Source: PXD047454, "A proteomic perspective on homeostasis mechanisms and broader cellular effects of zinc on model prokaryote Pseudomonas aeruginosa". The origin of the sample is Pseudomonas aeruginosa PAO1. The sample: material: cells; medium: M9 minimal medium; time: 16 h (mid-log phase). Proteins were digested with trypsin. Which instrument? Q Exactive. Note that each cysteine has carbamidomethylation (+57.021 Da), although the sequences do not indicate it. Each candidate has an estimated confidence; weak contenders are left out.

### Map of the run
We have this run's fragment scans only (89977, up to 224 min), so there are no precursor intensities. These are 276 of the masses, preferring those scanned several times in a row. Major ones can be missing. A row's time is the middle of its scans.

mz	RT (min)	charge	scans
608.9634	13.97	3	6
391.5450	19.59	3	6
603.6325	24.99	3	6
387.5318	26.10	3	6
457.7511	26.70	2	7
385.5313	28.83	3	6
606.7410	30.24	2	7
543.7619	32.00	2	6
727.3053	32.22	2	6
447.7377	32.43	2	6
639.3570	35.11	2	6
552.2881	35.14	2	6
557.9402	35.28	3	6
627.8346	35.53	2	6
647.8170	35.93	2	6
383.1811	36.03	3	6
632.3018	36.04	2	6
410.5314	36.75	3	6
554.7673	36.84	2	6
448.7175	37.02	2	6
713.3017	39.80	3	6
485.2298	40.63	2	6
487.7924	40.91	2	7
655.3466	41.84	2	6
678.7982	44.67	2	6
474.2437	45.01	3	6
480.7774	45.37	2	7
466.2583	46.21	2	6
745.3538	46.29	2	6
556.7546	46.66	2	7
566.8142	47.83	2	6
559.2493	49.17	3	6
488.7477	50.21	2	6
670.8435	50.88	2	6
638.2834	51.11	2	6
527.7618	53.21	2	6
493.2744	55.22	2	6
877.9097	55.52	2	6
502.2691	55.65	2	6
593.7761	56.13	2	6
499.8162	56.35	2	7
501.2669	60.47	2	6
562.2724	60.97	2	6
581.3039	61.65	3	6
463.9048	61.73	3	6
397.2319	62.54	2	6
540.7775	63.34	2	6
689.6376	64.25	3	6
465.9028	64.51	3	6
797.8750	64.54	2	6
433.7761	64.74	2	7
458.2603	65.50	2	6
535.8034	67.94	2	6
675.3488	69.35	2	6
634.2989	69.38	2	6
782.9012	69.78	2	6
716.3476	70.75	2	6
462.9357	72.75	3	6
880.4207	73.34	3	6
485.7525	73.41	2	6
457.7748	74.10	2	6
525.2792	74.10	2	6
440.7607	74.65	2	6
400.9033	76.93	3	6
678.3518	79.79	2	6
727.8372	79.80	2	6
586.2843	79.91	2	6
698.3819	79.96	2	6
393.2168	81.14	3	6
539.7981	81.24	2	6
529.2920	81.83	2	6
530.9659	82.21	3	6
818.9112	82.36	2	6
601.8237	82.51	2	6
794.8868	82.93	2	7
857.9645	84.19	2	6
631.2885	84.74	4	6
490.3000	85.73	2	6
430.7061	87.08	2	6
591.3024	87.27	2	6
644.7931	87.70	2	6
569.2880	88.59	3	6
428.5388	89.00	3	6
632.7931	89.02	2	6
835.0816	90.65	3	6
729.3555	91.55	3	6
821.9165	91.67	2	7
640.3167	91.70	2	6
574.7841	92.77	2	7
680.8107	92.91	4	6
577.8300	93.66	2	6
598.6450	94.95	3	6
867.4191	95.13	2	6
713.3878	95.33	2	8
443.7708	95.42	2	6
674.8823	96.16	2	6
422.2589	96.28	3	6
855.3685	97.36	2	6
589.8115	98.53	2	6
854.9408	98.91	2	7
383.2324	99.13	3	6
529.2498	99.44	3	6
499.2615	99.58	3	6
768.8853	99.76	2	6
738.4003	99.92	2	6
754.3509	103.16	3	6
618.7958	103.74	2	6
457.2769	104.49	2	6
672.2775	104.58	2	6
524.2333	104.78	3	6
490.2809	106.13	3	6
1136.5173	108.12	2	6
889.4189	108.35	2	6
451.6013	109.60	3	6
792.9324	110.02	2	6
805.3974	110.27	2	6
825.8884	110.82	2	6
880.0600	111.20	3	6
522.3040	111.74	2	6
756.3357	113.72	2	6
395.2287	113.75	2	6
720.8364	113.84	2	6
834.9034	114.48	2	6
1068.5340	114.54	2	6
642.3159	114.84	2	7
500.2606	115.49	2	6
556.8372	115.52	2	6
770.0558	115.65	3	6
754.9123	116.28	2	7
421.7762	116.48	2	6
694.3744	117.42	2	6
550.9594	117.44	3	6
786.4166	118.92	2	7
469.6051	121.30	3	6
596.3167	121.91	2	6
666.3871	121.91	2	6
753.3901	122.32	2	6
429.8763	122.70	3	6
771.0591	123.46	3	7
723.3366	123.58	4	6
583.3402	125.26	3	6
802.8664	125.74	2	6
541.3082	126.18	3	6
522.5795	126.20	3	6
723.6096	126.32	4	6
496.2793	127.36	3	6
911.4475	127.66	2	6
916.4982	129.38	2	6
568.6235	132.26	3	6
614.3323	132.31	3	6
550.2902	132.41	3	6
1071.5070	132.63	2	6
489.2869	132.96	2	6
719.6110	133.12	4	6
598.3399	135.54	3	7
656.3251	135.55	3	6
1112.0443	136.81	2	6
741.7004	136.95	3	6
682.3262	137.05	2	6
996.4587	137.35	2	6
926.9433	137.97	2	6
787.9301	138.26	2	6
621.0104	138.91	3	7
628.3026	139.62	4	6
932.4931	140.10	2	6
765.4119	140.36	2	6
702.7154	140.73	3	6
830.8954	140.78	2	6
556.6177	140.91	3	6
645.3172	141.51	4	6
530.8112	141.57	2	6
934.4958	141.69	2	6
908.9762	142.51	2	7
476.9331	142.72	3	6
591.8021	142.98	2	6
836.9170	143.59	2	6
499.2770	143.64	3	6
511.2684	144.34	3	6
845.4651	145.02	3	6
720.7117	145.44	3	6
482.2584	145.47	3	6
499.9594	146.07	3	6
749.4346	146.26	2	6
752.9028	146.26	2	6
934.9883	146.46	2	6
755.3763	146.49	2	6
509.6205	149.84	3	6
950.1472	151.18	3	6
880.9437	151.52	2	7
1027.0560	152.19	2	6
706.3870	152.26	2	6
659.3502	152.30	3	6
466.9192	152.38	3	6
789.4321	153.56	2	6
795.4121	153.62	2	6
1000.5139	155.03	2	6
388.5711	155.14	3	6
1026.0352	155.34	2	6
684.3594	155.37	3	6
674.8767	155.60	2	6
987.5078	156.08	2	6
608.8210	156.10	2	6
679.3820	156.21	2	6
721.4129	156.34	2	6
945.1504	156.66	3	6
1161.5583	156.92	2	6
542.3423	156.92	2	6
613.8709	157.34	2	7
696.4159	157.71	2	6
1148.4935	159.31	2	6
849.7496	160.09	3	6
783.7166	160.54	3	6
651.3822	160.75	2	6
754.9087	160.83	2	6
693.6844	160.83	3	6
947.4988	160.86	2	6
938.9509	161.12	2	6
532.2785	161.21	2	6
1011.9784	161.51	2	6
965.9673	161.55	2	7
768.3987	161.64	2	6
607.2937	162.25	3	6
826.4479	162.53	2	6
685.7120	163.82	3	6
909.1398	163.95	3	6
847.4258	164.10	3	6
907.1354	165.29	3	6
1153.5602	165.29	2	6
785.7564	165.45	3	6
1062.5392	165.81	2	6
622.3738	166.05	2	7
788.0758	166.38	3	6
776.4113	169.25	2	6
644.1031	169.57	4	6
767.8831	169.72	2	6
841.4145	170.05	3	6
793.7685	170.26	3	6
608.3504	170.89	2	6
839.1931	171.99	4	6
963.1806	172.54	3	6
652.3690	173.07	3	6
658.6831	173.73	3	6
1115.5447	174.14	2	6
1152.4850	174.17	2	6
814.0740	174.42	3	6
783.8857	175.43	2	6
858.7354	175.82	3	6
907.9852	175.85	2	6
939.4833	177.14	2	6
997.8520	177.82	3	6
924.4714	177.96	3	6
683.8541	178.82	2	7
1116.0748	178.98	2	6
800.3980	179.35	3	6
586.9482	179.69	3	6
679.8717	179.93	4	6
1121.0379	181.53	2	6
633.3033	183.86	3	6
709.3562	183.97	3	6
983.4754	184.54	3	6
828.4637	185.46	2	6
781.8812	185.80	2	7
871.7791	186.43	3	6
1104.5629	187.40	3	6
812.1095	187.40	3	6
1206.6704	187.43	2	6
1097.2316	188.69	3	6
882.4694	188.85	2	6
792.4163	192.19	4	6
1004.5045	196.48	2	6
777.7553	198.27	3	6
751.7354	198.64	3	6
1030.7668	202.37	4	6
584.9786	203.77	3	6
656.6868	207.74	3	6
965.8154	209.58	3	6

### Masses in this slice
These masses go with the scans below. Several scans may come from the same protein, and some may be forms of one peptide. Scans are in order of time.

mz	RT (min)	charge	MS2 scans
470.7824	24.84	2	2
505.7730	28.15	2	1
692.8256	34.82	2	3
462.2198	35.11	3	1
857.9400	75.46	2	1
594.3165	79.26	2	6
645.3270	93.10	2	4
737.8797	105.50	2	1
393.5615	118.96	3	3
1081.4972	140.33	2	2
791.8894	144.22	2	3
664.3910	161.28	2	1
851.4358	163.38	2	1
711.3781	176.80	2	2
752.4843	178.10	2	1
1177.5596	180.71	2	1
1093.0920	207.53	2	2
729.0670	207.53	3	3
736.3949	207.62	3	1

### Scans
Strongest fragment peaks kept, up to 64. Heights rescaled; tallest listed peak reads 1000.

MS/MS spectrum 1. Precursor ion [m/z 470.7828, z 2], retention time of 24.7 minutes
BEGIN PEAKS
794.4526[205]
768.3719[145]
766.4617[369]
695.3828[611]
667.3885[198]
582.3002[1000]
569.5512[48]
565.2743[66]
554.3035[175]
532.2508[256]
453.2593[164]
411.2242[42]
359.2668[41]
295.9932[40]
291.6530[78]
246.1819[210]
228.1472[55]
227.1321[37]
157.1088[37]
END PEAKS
Peak identities: 246.18 = y2; 359.27 = y3; 228.15 = b2; 453.26 = b4; 227.13 = b4++; 582.30 = b5; 291.65 = b5++; 695.38 = b6; 794.45 = b7; 565.27 = b5-NH3; 554.30 = a5; 667.39 = a6; 766.46 = a7
Proposed peptides:
#1 RAPQELVK (prob. 99%)
Protein: Chemotaxis protein CheA (chpA, Q9I696)

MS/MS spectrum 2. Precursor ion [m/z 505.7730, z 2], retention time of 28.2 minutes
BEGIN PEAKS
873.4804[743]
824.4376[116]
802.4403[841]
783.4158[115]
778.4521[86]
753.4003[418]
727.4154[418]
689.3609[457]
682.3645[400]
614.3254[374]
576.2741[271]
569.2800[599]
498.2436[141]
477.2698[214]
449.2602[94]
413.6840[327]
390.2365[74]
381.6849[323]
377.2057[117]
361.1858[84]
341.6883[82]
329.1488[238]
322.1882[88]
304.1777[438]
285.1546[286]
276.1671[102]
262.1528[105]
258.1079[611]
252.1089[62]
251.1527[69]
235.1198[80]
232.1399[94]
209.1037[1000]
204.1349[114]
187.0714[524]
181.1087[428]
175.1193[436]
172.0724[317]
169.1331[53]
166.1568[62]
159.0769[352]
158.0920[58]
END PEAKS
Peak identities: 175.12 = y1; 262.15 = y2; 576.27 = y5; 689.36 = y6; 802.44 = y7; 873.48 = y8; 209.10 = b2; 322.19 = b3; 158.09 = y1-NH3; 304.18 = b3-H2O; 181.11 = a2; 258.11 = internal-QE
Proposed peptides:
#1 HALLGQESR (prob. 99%)
Protein: Chemotaxis protein CheA (chpA, Q9I696)
Looks chimeric with: NGIIHSSVGK [z=2] - 172.07 = b2; 204.13 = y2; 285.15 = b3; 390.24 = y4; 477.27 = y5; 614.33 = y6; 727.42 = y7

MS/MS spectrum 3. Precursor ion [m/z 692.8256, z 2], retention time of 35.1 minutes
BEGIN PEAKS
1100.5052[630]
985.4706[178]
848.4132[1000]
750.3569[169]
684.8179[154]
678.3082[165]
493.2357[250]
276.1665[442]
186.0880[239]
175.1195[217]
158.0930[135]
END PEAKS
Peak identities: 175.12 = y1; 276.17 = y2; 678.31 = y6; 848.41 = y8; 985.47 = y9; 493.24 = y9++; 1100.51 = y10; 186.09 = b2; 158.09 = a2
Proposed peptides:
#1 NAVDHGIESGETR (prob. 99%)
Protein: Chemotaxis protein CheA (chpA, Q9I696)

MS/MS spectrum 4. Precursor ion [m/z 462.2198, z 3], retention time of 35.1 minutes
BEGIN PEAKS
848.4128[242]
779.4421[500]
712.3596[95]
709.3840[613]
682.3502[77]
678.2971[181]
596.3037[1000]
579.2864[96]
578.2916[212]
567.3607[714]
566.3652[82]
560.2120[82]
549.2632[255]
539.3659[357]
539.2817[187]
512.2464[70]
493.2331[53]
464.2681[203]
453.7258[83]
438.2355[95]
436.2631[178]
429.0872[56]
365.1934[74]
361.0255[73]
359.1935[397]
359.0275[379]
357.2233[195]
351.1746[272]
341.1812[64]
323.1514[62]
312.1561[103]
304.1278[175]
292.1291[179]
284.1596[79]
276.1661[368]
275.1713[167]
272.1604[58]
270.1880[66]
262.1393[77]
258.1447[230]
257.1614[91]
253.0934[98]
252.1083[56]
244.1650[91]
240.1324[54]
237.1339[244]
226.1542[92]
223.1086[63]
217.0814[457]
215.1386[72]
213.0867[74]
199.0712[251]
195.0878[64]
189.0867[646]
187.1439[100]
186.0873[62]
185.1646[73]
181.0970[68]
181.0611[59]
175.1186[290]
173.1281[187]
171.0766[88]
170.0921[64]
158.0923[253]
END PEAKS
The same neutral mass as scan 3, in a different charge state and at about the same time. The peaks in common include that scan's b2, y1, y2, y6, y8 and y9++.
Peak identities: 175.12 = y1; 276.17 = y2; 549.26 = y5; 678.30 = y6; 848.41 = y8; 493.23 = y9++; 186.09 = b2; 223.11 = y4-NH3++; 158.09 = a2; 257.16 = a3
Proposed peptides:
#1 NAVDHGIESGETR (prob. 99%)
Protein: Chemotaxis protein CheA (chpA, Q9I696)

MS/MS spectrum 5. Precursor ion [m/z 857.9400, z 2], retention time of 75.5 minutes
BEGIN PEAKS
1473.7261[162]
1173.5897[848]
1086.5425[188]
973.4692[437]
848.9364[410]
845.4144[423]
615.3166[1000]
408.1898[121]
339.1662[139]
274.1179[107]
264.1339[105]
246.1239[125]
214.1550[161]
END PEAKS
Peak identities: 615.32 = y6; 845.41 = y8; 973.47 = y9; 1086.54 = y10; 1173.59 = y11; 1473.73 = y15; 339.17 = b4-NH3; 214.16 = a2; 848.94 = p-H2O++
Proposed peptides:
#1 QLGGSVSIQTEPGQGTR (prob. 90%)
Protein: Chemotaxis protein CheA (chpA, Q9I696)

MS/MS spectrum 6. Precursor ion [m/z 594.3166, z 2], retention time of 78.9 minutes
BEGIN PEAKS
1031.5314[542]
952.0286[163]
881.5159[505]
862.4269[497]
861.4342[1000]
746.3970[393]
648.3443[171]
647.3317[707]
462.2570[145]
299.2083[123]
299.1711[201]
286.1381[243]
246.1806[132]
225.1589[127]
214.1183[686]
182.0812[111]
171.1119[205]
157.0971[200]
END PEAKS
Peak identities: 246.18 = y2; 462.26 = y4; 647.33 = y6; 746.40 = y7; 861.43 = y8; 1031.53 = y10; 157.10 = b2; 214.12 = b3; 171.11 = internal-GL; 286.14 = internal-GLD
Proposed peptides:
#1 GVGLDVANSEVK (prob. 99%)
Protein: Chemotaxis protein CheA (chpA, Q9I696)

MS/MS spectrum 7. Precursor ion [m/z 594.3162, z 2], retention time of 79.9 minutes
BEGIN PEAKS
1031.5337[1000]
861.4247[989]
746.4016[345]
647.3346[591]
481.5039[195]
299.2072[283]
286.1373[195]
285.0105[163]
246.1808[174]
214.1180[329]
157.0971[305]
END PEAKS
Same precursor as scan 6. Recurring here: scan 6's b2, b3, y2, y6, y7, y8 and y10.
Peak identities: 246.18 = y2; 647.33 = y6; 746.40 = y7; 861.42 = y8; 1031.53 = y10; 157.10 = b2; 214.12 = b3; 286.14 = internal-GLD
Proposed peptides:
#1 GVGLDVANSEVK (prob. 99%)
Protein: Chemotaxis protein CheA (chpA, Q9I696)

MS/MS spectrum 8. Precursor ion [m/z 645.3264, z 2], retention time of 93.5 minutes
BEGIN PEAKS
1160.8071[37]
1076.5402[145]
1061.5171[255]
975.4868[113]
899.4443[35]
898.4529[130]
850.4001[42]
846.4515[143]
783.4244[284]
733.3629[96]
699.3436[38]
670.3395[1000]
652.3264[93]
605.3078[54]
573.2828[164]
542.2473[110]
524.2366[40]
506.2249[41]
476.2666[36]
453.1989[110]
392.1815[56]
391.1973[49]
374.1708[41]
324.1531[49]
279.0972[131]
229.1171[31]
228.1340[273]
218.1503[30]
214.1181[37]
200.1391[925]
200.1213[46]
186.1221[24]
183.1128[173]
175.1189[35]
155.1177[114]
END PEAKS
Peak identities: 175.12 = y1; 476.27 = y4; 605.31 = y5; 733.36 = y6; 846.45 = y7; 975.49 = y8; 1076.54 = y9; 214.12 = b2; 186.12 = a2
Proposed peptides:
#1 VNTELQEGLMR (prob. 90%)
Protein: Chemotaxis protein CheA (chpA, Q9I696)
Looks chimeric with: NLYDLPPEEAK [z=2] - 218.15 = y2; 228.13 = b2; 391.20 = b3; 506.22 = b4; 670.34 = y6; 783.42 = y7; 898.45 = y8; 1061.52 = y9

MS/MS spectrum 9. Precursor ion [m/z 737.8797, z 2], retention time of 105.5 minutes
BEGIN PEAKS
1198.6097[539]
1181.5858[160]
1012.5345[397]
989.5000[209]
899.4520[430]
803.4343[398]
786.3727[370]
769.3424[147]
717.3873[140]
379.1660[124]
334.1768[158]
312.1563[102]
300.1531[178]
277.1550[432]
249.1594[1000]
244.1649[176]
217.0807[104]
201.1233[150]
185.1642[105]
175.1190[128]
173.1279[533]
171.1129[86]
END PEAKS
Peak identities: 244.16 = y2; 786.37 = y7; 899.45 = y8; 1012.53 = y9; 1198.61 = y11; 277.16 = b2; 334.18 = b3; 803.43 = b7; 769.34 = y7-NH3; 1181.59 = y11-NH3; 249.16 = a2; 171.11 = internal-LG; 300.15 = internal-LGE
Proposed peptides:
#1 YLGELLNNGQEPK (prob. 99%)
Protein: Chemotaxis protein CheA (chpA, Q9I696)

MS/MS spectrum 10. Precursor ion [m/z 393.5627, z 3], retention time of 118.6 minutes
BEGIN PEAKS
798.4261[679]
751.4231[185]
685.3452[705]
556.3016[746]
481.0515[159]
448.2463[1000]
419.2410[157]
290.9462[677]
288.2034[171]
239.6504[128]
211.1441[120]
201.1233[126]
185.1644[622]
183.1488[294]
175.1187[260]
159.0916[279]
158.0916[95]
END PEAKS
Peak identities: 175.12 = y1; 288.20 = y2; 419.24 = y3; 556.30 = y4; 685.35 = y5; 798.43 = y6; 448.25 = y7++; 158.09 = y1-NH3; 185.16 = a2; 183.15 = internal-PL-CO; 211.14 = internal-PL
Proposed peptides:
#1 IVAPLEHMLR (prob. 99%)
Protein: Chemotaxis protein CheA (chpA, Q9I696)

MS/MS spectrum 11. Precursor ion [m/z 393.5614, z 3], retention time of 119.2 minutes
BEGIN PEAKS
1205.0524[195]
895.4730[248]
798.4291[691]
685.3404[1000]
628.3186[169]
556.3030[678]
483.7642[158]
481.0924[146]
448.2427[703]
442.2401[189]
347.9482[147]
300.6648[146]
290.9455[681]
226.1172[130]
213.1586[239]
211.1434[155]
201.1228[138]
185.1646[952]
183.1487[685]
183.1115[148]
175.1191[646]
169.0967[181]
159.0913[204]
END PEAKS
Same precursor as scan 10. Recurring here: scan 10's y1, y4, y5, y6 and y7++.
Peak identities: 175.12 = y1; 556.30 = y4; 685.34 = y5; 798.43 = y6; 895.47 = y7; 448.24 = y7++; 483.76 = y8++; 213.16 = b2; 185.16 = a2; 169.10 = internal-AP; 183.15 = internal-PL-CO; 211.14 = internal-PL
Proposed peptides:
#1 IVAPLEHMLR (prob. 99%)
Protein: Chemotaxis protein CheA (chpA, Q9I696)

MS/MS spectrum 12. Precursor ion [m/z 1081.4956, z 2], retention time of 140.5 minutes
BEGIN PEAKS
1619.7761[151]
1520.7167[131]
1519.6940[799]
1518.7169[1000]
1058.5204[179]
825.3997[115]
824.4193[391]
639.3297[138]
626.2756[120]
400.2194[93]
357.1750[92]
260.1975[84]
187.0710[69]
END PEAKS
Peak identities: 260.20 = y2; 824.42 = y7; 1058.52 = y9; 1518.72 = y13; 1619.78 = y14; 187.07 = b2; 626.28 = b7-H2O
Proposed peptides:
#1 GEAGLDTPSFEYAGQSYELK (prob. 90%)
Protein: Chemotaxis protein CheA (chpA, Q9I696)

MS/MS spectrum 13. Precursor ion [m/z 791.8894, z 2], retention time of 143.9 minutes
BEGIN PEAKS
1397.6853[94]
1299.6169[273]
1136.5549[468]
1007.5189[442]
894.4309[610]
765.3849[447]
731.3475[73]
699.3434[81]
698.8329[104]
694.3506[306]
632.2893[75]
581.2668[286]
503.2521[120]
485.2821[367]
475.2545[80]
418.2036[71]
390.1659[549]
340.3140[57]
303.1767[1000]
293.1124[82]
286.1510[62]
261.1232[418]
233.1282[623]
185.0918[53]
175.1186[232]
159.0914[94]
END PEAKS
Peak identities: 175.12 = y1; 303.18 = y2; 418.20 = y3; 581.27 = y4; 694.35 = y5; 765.38 = y6; 894.43 = y7; 1007.52 = y8; 1136.55 = y9; 1299.62 = y10; 698.83 = y11++; 286.15 = y2-NH3; 185.09 = internal-SP; 233.13 = internal-PY-CO; 261.12 = internal-PY; 293.11 = internal-YE; 390.17 = internal-PYE; 503.25 = internal-PYEL; 632.29 = internal-PYELE
Proposed peptides:
#1 VSPYELEALYDQR (prob. 99%)
Protein: Chemotaxis protein CheA (chpA, Q9I696)

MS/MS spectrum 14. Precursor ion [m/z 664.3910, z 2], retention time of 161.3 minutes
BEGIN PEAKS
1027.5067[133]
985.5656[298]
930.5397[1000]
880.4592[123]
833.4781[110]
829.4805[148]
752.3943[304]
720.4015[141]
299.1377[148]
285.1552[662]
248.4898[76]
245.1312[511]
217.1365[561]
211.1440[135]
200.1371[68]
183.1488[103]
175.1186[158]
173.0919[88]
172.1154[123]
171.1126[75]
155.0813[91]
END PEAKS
Peak identities: 175.12 = y1; 720.40 = y6; 833.48 = y7; 930.54 = y8; 171.11 = b2; 285.16 = b3; 183.15 = internal-LP-CO; 211.14 = internal-LP; 217.14 = internal-IM-CO; 245.13 = internal-IM
Proposed peptides:
#1 LGNLPIIMITSR (prob. 99%)
Protein: Chemotaxis protein CheA (chpA, Q9I696)

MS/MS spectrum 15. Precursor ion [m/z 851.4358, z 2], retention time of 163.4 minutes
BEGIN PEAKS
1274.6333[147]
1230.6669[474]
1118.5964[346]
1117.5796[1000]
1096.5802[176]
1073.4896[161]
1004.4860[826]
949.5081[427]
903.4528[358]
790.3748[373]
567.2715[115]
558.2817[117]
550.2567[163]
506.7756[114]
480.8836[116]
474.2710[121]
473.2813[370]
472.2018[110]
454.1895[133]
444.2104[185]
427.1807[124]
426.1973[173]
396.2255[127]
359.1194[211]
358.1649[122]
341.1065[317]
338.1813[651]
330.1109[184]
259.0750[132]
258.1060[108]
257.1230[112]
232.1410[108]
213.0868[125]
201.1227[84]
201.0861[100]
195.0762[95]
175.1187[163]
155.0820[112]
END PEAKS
Peak identities: 175.12 = y1; 473.28 = y5; 790.37 = y8; 903.45 = y9; 1004.49 = y10; 1117.58 = y11; 1230.67 = y12; 359.12 = b4; 472.20 = b5; 341.11 = b4-H2O; 454.19 = b5-H2O; 567.27 = b6-H2O; 444.21 = a5; 201.12 = internal-LS
Proposed peptides:
#1 EGGDILLTLSDDGAGIR (prob. 99%)
Protein: Chemotaxis protein CheA (chpA, Q9I696)

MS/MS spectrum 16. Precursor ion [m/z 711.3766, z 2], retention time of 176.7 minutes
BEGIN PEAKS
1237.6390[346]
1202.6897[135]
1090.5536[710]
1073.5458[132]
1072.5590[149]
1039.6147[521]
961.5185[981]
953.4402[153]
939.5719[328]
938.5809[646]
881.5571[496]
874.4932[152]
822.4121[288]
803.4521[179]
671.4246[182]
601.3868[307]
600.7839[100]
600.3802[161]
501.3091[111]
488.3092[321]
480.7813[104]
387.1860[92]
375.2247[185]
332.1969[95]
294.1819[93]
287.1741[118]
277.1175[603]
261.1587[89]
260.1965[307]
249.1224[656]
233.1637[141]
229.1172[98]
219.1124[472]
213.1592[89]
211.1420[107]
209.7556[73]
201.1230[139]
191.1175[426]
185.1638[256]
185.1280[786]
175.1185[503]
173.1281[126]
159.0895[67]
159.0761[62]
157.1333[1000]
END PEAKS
Peak identities: 260.20 = y2; 375.22 = y3; 488.31 = y4; 601.39 = y5; 803.45 = y7; 874.49 = y8; 961.52 = y9; 1090.55 = y10; 1237.64 = y11; 185.13 = b2; 332.20 = b3; 1072.56 = y10-H2O; 1073.55 = y10-NH3; 157.13 = a2; 159.08 = internal-SA; 201.12 = internal-DL-CO; 229.12 = internal-DL; 233.16 = internal-LF-CO; 249.12 = internal-FE-CO; 261.16 = internal-LF; 277.12 = internal-FE; 387.19 = internal-ASDL
Proposed peptides:
#1 ALFESASDLLDLK (prob. 99%)
Protein: Chemotaxis protein CheA (chpA, Q9I696)
Looks chimeric with: AFYTGPLAVLVNR [z=2] - 175.12 = y1; 219.11 = b2; 600.38 = y5; 671.42 = y6; 881.56 = y8; 938.58 = y9; 1202.69 = y11

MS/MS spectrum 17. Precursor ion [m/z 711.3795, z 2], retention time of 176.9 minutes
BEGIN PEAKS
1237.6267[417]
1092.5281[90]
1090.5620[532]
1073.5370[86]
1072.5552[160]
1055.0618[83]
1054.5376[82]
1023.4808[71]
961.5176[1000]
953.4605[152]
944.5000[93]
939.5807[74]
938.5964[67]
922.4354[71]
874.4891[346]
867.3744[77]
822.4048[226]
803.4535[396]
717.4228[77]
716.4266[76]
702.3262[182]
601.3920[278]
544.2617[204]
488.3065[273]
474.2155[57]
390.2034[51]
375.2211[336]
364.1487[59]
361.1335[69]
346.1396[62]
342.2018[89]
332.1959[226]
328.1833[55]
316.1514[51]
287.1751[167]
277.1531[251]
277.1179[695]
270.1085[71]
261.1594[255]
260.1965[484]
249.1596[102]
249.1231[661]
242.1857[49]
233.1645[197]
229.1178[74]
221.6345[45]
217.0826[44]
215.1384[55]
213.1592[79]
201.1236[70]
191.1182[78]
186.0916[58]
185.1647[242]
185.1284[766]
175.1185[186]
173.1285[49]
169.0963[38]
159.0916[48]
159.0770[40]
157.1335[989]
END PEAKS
The same precursor as scan 16 and at about the same time. The peaks in common include scan 16's y3, y4, y5, y7, y8, y9, y10 and y11.
Peak identities: 260.20 = y2; 375.22 = y3; 488.31 = y4; 601.39 = y5; 716.43 = y6; 803.45 = y7; 874.49 = y8; 961.52 = y9; 1090.56 = y10; 1237.63 = y11; 185.13 = b2; 332.20 = b3; 242.19 = y2-H2O; 944.50 = y9-NH3; 1072.56 = y10-H2O; 1073.54 = y10-NH3; 157.13 = a2; 159.08 = internal-SA; 201.12 = internal-DL-CO; 217.08 = internal-ES; 229.12 = internal-DL; 233.16 = internal-LF-CO; 249.12 = internal-FE-CO; 261.16 = internal-LF; 277.12 = internal-FE; 316.15 = internal-SDL; 342.20 = internal-DLL; 346.14 = internal-FES-H2O; 361.13 = internal-SASD; 364.15 = internal-FES; 390.20 = internal-LFE
Proposed peptides:
#1 ALFESASDLLDLK (prob. 99%)
Protein: Chemotaxis protein CheA (chpA, Q9I696)

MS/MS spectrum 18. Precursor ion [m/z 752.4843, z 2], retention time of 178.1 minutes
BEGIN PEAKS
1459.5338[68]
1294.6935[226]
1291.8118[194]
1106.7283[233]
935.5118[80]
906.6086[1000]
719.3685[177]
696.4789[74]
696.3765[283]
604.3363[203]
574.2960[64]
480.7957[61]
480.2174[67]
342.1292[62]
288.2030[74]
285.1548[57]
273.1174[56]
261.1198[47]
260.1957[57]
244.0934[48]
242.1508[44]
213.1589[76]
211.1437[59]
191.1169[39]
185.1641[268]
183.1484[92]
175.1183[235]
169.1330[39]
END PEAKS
Peak identities: 175.12 = y1; 696.48 = y6; 906.61 = y8; 1106.73 = y10; 1291.81 = y12; 213.16 = b2; 185.16 = a2; 183.15 = internal-LP-CO; 211.14 = internal-LP; 273.12 = internal-GQS; 285.15 = internal-VGQ
Proposed peptides:
#1 LVGQSLPLPVILVR (prob. 90%)
Protein: Chemotaxis protein CheA (chpA, Q9I696)

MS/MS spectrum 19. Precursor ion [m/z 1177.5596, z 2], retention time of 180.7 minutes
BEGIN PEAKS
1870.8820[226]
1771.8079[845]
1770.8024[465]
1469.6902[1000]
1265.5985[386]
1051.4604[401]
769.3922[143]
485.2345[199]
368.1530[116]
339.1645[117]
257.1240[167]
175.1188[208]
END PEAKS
Peak identities: 175.12 = y1; 1051.46 = y9; 1265.60 = y11; 1469.69 = y13; 1770.80 = y16; 485.23 = b4; 339.16 = b3-H2O; 257.12 = internal-QQ; 1771.81 = y16 isotope
Proposed peptides:
#1 VEQQVSDVGFTLGEMESTIER (prob. 90%)
Protein: Chemotaxis protein CheA (chpA, Q9I696)

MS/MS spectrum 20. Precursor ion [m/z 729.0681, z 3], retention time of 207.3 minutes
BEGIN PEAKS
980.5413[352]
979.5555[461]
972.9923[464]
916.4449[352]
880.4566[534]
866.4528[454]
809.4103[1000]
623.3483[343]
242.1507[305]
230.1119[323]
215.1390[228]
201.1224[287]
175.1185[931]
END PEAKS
Peak identities: 175.12 = y1; 623.35 = y5; 809.41 = y7; 880.46 = y8; 866.45 = b8; 979.56 = b9; 201.12 = internal-SI; 242.15 = internal-LAG
Proposed peptides:
#1 VPAELLENLVNLAGETSIFR (prob. 90%)
Protein: Chemotaxis protein CheA (chpA, Q9I696)

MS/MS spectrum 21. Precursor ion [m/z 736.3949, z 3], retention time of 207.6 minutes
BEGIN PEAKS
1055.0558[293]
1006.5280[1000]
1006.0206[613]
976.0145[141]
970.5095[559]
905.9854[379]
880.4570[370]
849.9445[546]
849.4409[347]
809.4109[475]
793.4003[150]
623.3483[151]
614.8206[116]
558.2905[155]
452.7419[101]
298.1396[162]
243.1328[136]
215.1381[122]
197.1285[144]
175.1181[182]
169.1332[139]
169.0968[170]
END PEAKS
Peak identities: 175.12 = y1; 623.35 = y5; 809.41 = y7; 880.46 = y8; 849.44 = y15++; 905.99 = y16++; 970.51 = y17++; 1006.02 = y18++; 197.13 = b2; 169.13 = a2; 169.10 = internal-PA; 215.14 = internal-EL-CO; 243.13 = internal-EL; 298.14 = internal-PAE; 849.94 = y15++ isotope; 1006.53 = y18++ isotope
Proposed peptides:
#1 VPAELLENLVNLAGETSIFR with a sodium ion in place of a proton (+21.982 Da) (unlocalised) (prob. 40%)
#2 anything else (prob. 60%)
Protein: Chemotaxis protein CheA (chpA, Q9I696), if the peptide is right

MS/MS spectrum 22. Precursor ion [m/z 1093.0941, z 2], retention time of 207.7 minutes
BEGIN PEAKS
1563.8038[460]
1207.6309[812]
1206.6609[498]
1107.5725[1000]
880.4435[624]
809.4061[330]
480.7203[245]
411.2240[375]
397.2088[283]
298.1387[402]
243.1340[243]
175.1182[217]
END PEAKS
Same neutral mass as scan 20, in a different charge state and at about the same time. Recurring here: scan 20's y1, y7 and y8.
Peak identities: 175.12 = y1; 809.41 = y7; 880.44 = y8; 1107.57 = y10; 1206.66 = y11; 397.21 = b4; 243.13 = internal-EL; 298.14 = internal-PAE; 411.22 = internal-PAEL
Proposed peptides:
#1 VPAELLENLVNLAGETSIFR (prob. 90%)
Protein: Chemotaxis protein CheA (chpA, Q9I696)

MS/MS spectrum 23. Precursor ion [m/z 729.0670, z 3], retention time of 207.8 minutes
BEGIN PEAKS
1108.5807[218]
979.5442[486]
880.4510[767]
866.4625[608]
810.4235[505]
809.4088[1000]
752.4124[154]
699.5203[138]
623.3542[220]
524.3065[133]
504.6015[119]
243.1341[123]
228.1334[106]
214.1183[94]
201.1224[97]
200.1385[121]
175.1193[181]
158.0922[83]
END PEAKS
Same precursor as scan 20. Shared peaks include that scan's b8, b9, y1, y5, y7 and y8.
Peak identities: 175.12 = y1; 623.35 = y5; 809.41 = y7; 880.45 = y8; 752.41 = b7; 866.46 = b8; 979.54 = b9; 158.09 = y1-NH3; 200.14 = internal-NL-CO; 201.12 = internal-SI; 214.12 = internal-VN; 228.13 = internal-NL; 243.13 = internal-EL; 524.31 = internal-PAELL
Proposed peptides:
#1 VPAELLENLVNLAGETSIFR (prob. 90%)
Protein: Chemotaxis protein CheA (chpA, Q9I696)

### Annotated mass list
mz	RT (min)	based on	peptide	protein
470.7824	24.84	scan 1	RAPQELVK	chpA
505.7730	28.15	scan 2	HALLGQESR	chpA
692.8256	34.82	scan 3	NAVDHGIESGETR	chpA
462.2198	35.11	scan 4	NAVDHGIESGETR	chpA
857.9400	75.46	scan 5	QLGGSVSIQTEPGQGTR	chpA
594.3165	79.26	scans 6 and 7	GVGLDVANSEVK	chpA
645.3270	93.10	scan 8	VNTELQEGLMR	chpA
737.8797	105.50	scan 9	YLGELLNNGQEPK	chpA
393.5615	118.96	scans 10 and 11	IVAPLEHMLR	chpA
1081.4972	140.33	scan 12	GEAGLDTPSFEYAGQSYELK	chpA
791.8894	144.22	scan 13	VSPYELEALYDQR	chpA
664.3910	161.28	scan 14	LGNLPIIMITSR	chpA
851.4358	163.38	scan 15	EGGDILLTLSDDGAGIR	chpA
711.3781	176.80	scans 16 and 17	ALFESASDLLDLK	chpA
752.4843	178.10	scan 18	LVGQSLPLPVILVR	chpA
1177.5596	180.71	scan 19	VEQQVSDVGFTLGEMESTIER	chpA
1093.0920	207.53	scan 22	VPAELLENLVNLAGETSIFR	chpA
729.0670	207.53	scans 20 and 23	VPAELLENLVNLAGETSIFR	chpA
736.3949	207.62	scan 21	VPAELLENLVNLAGETSIFR plus a sodium ion in place of a proton (+21.982 Da), site not determined (only a guess)	chpA, if the peptide is right

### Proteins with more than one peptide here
- Scans 1, 2, 3, 4, 5, 6, 7, 8, 9, 10, 11, 12, 13, 14, 15, 16, 17, 18, 19, 20, 22 and 23: 16 peptides of Chemotaxis protein CheA (chpA, Q9I696). These scans cover residues 1848-1875, 1878-1898, 1947-1959, 1979-1989, 2036-2058, 2076-2092, 2139-2167, 2204-2263, 2322-2330 and 2422-2433 of its 2472 residues. Scan 21 may belong here too.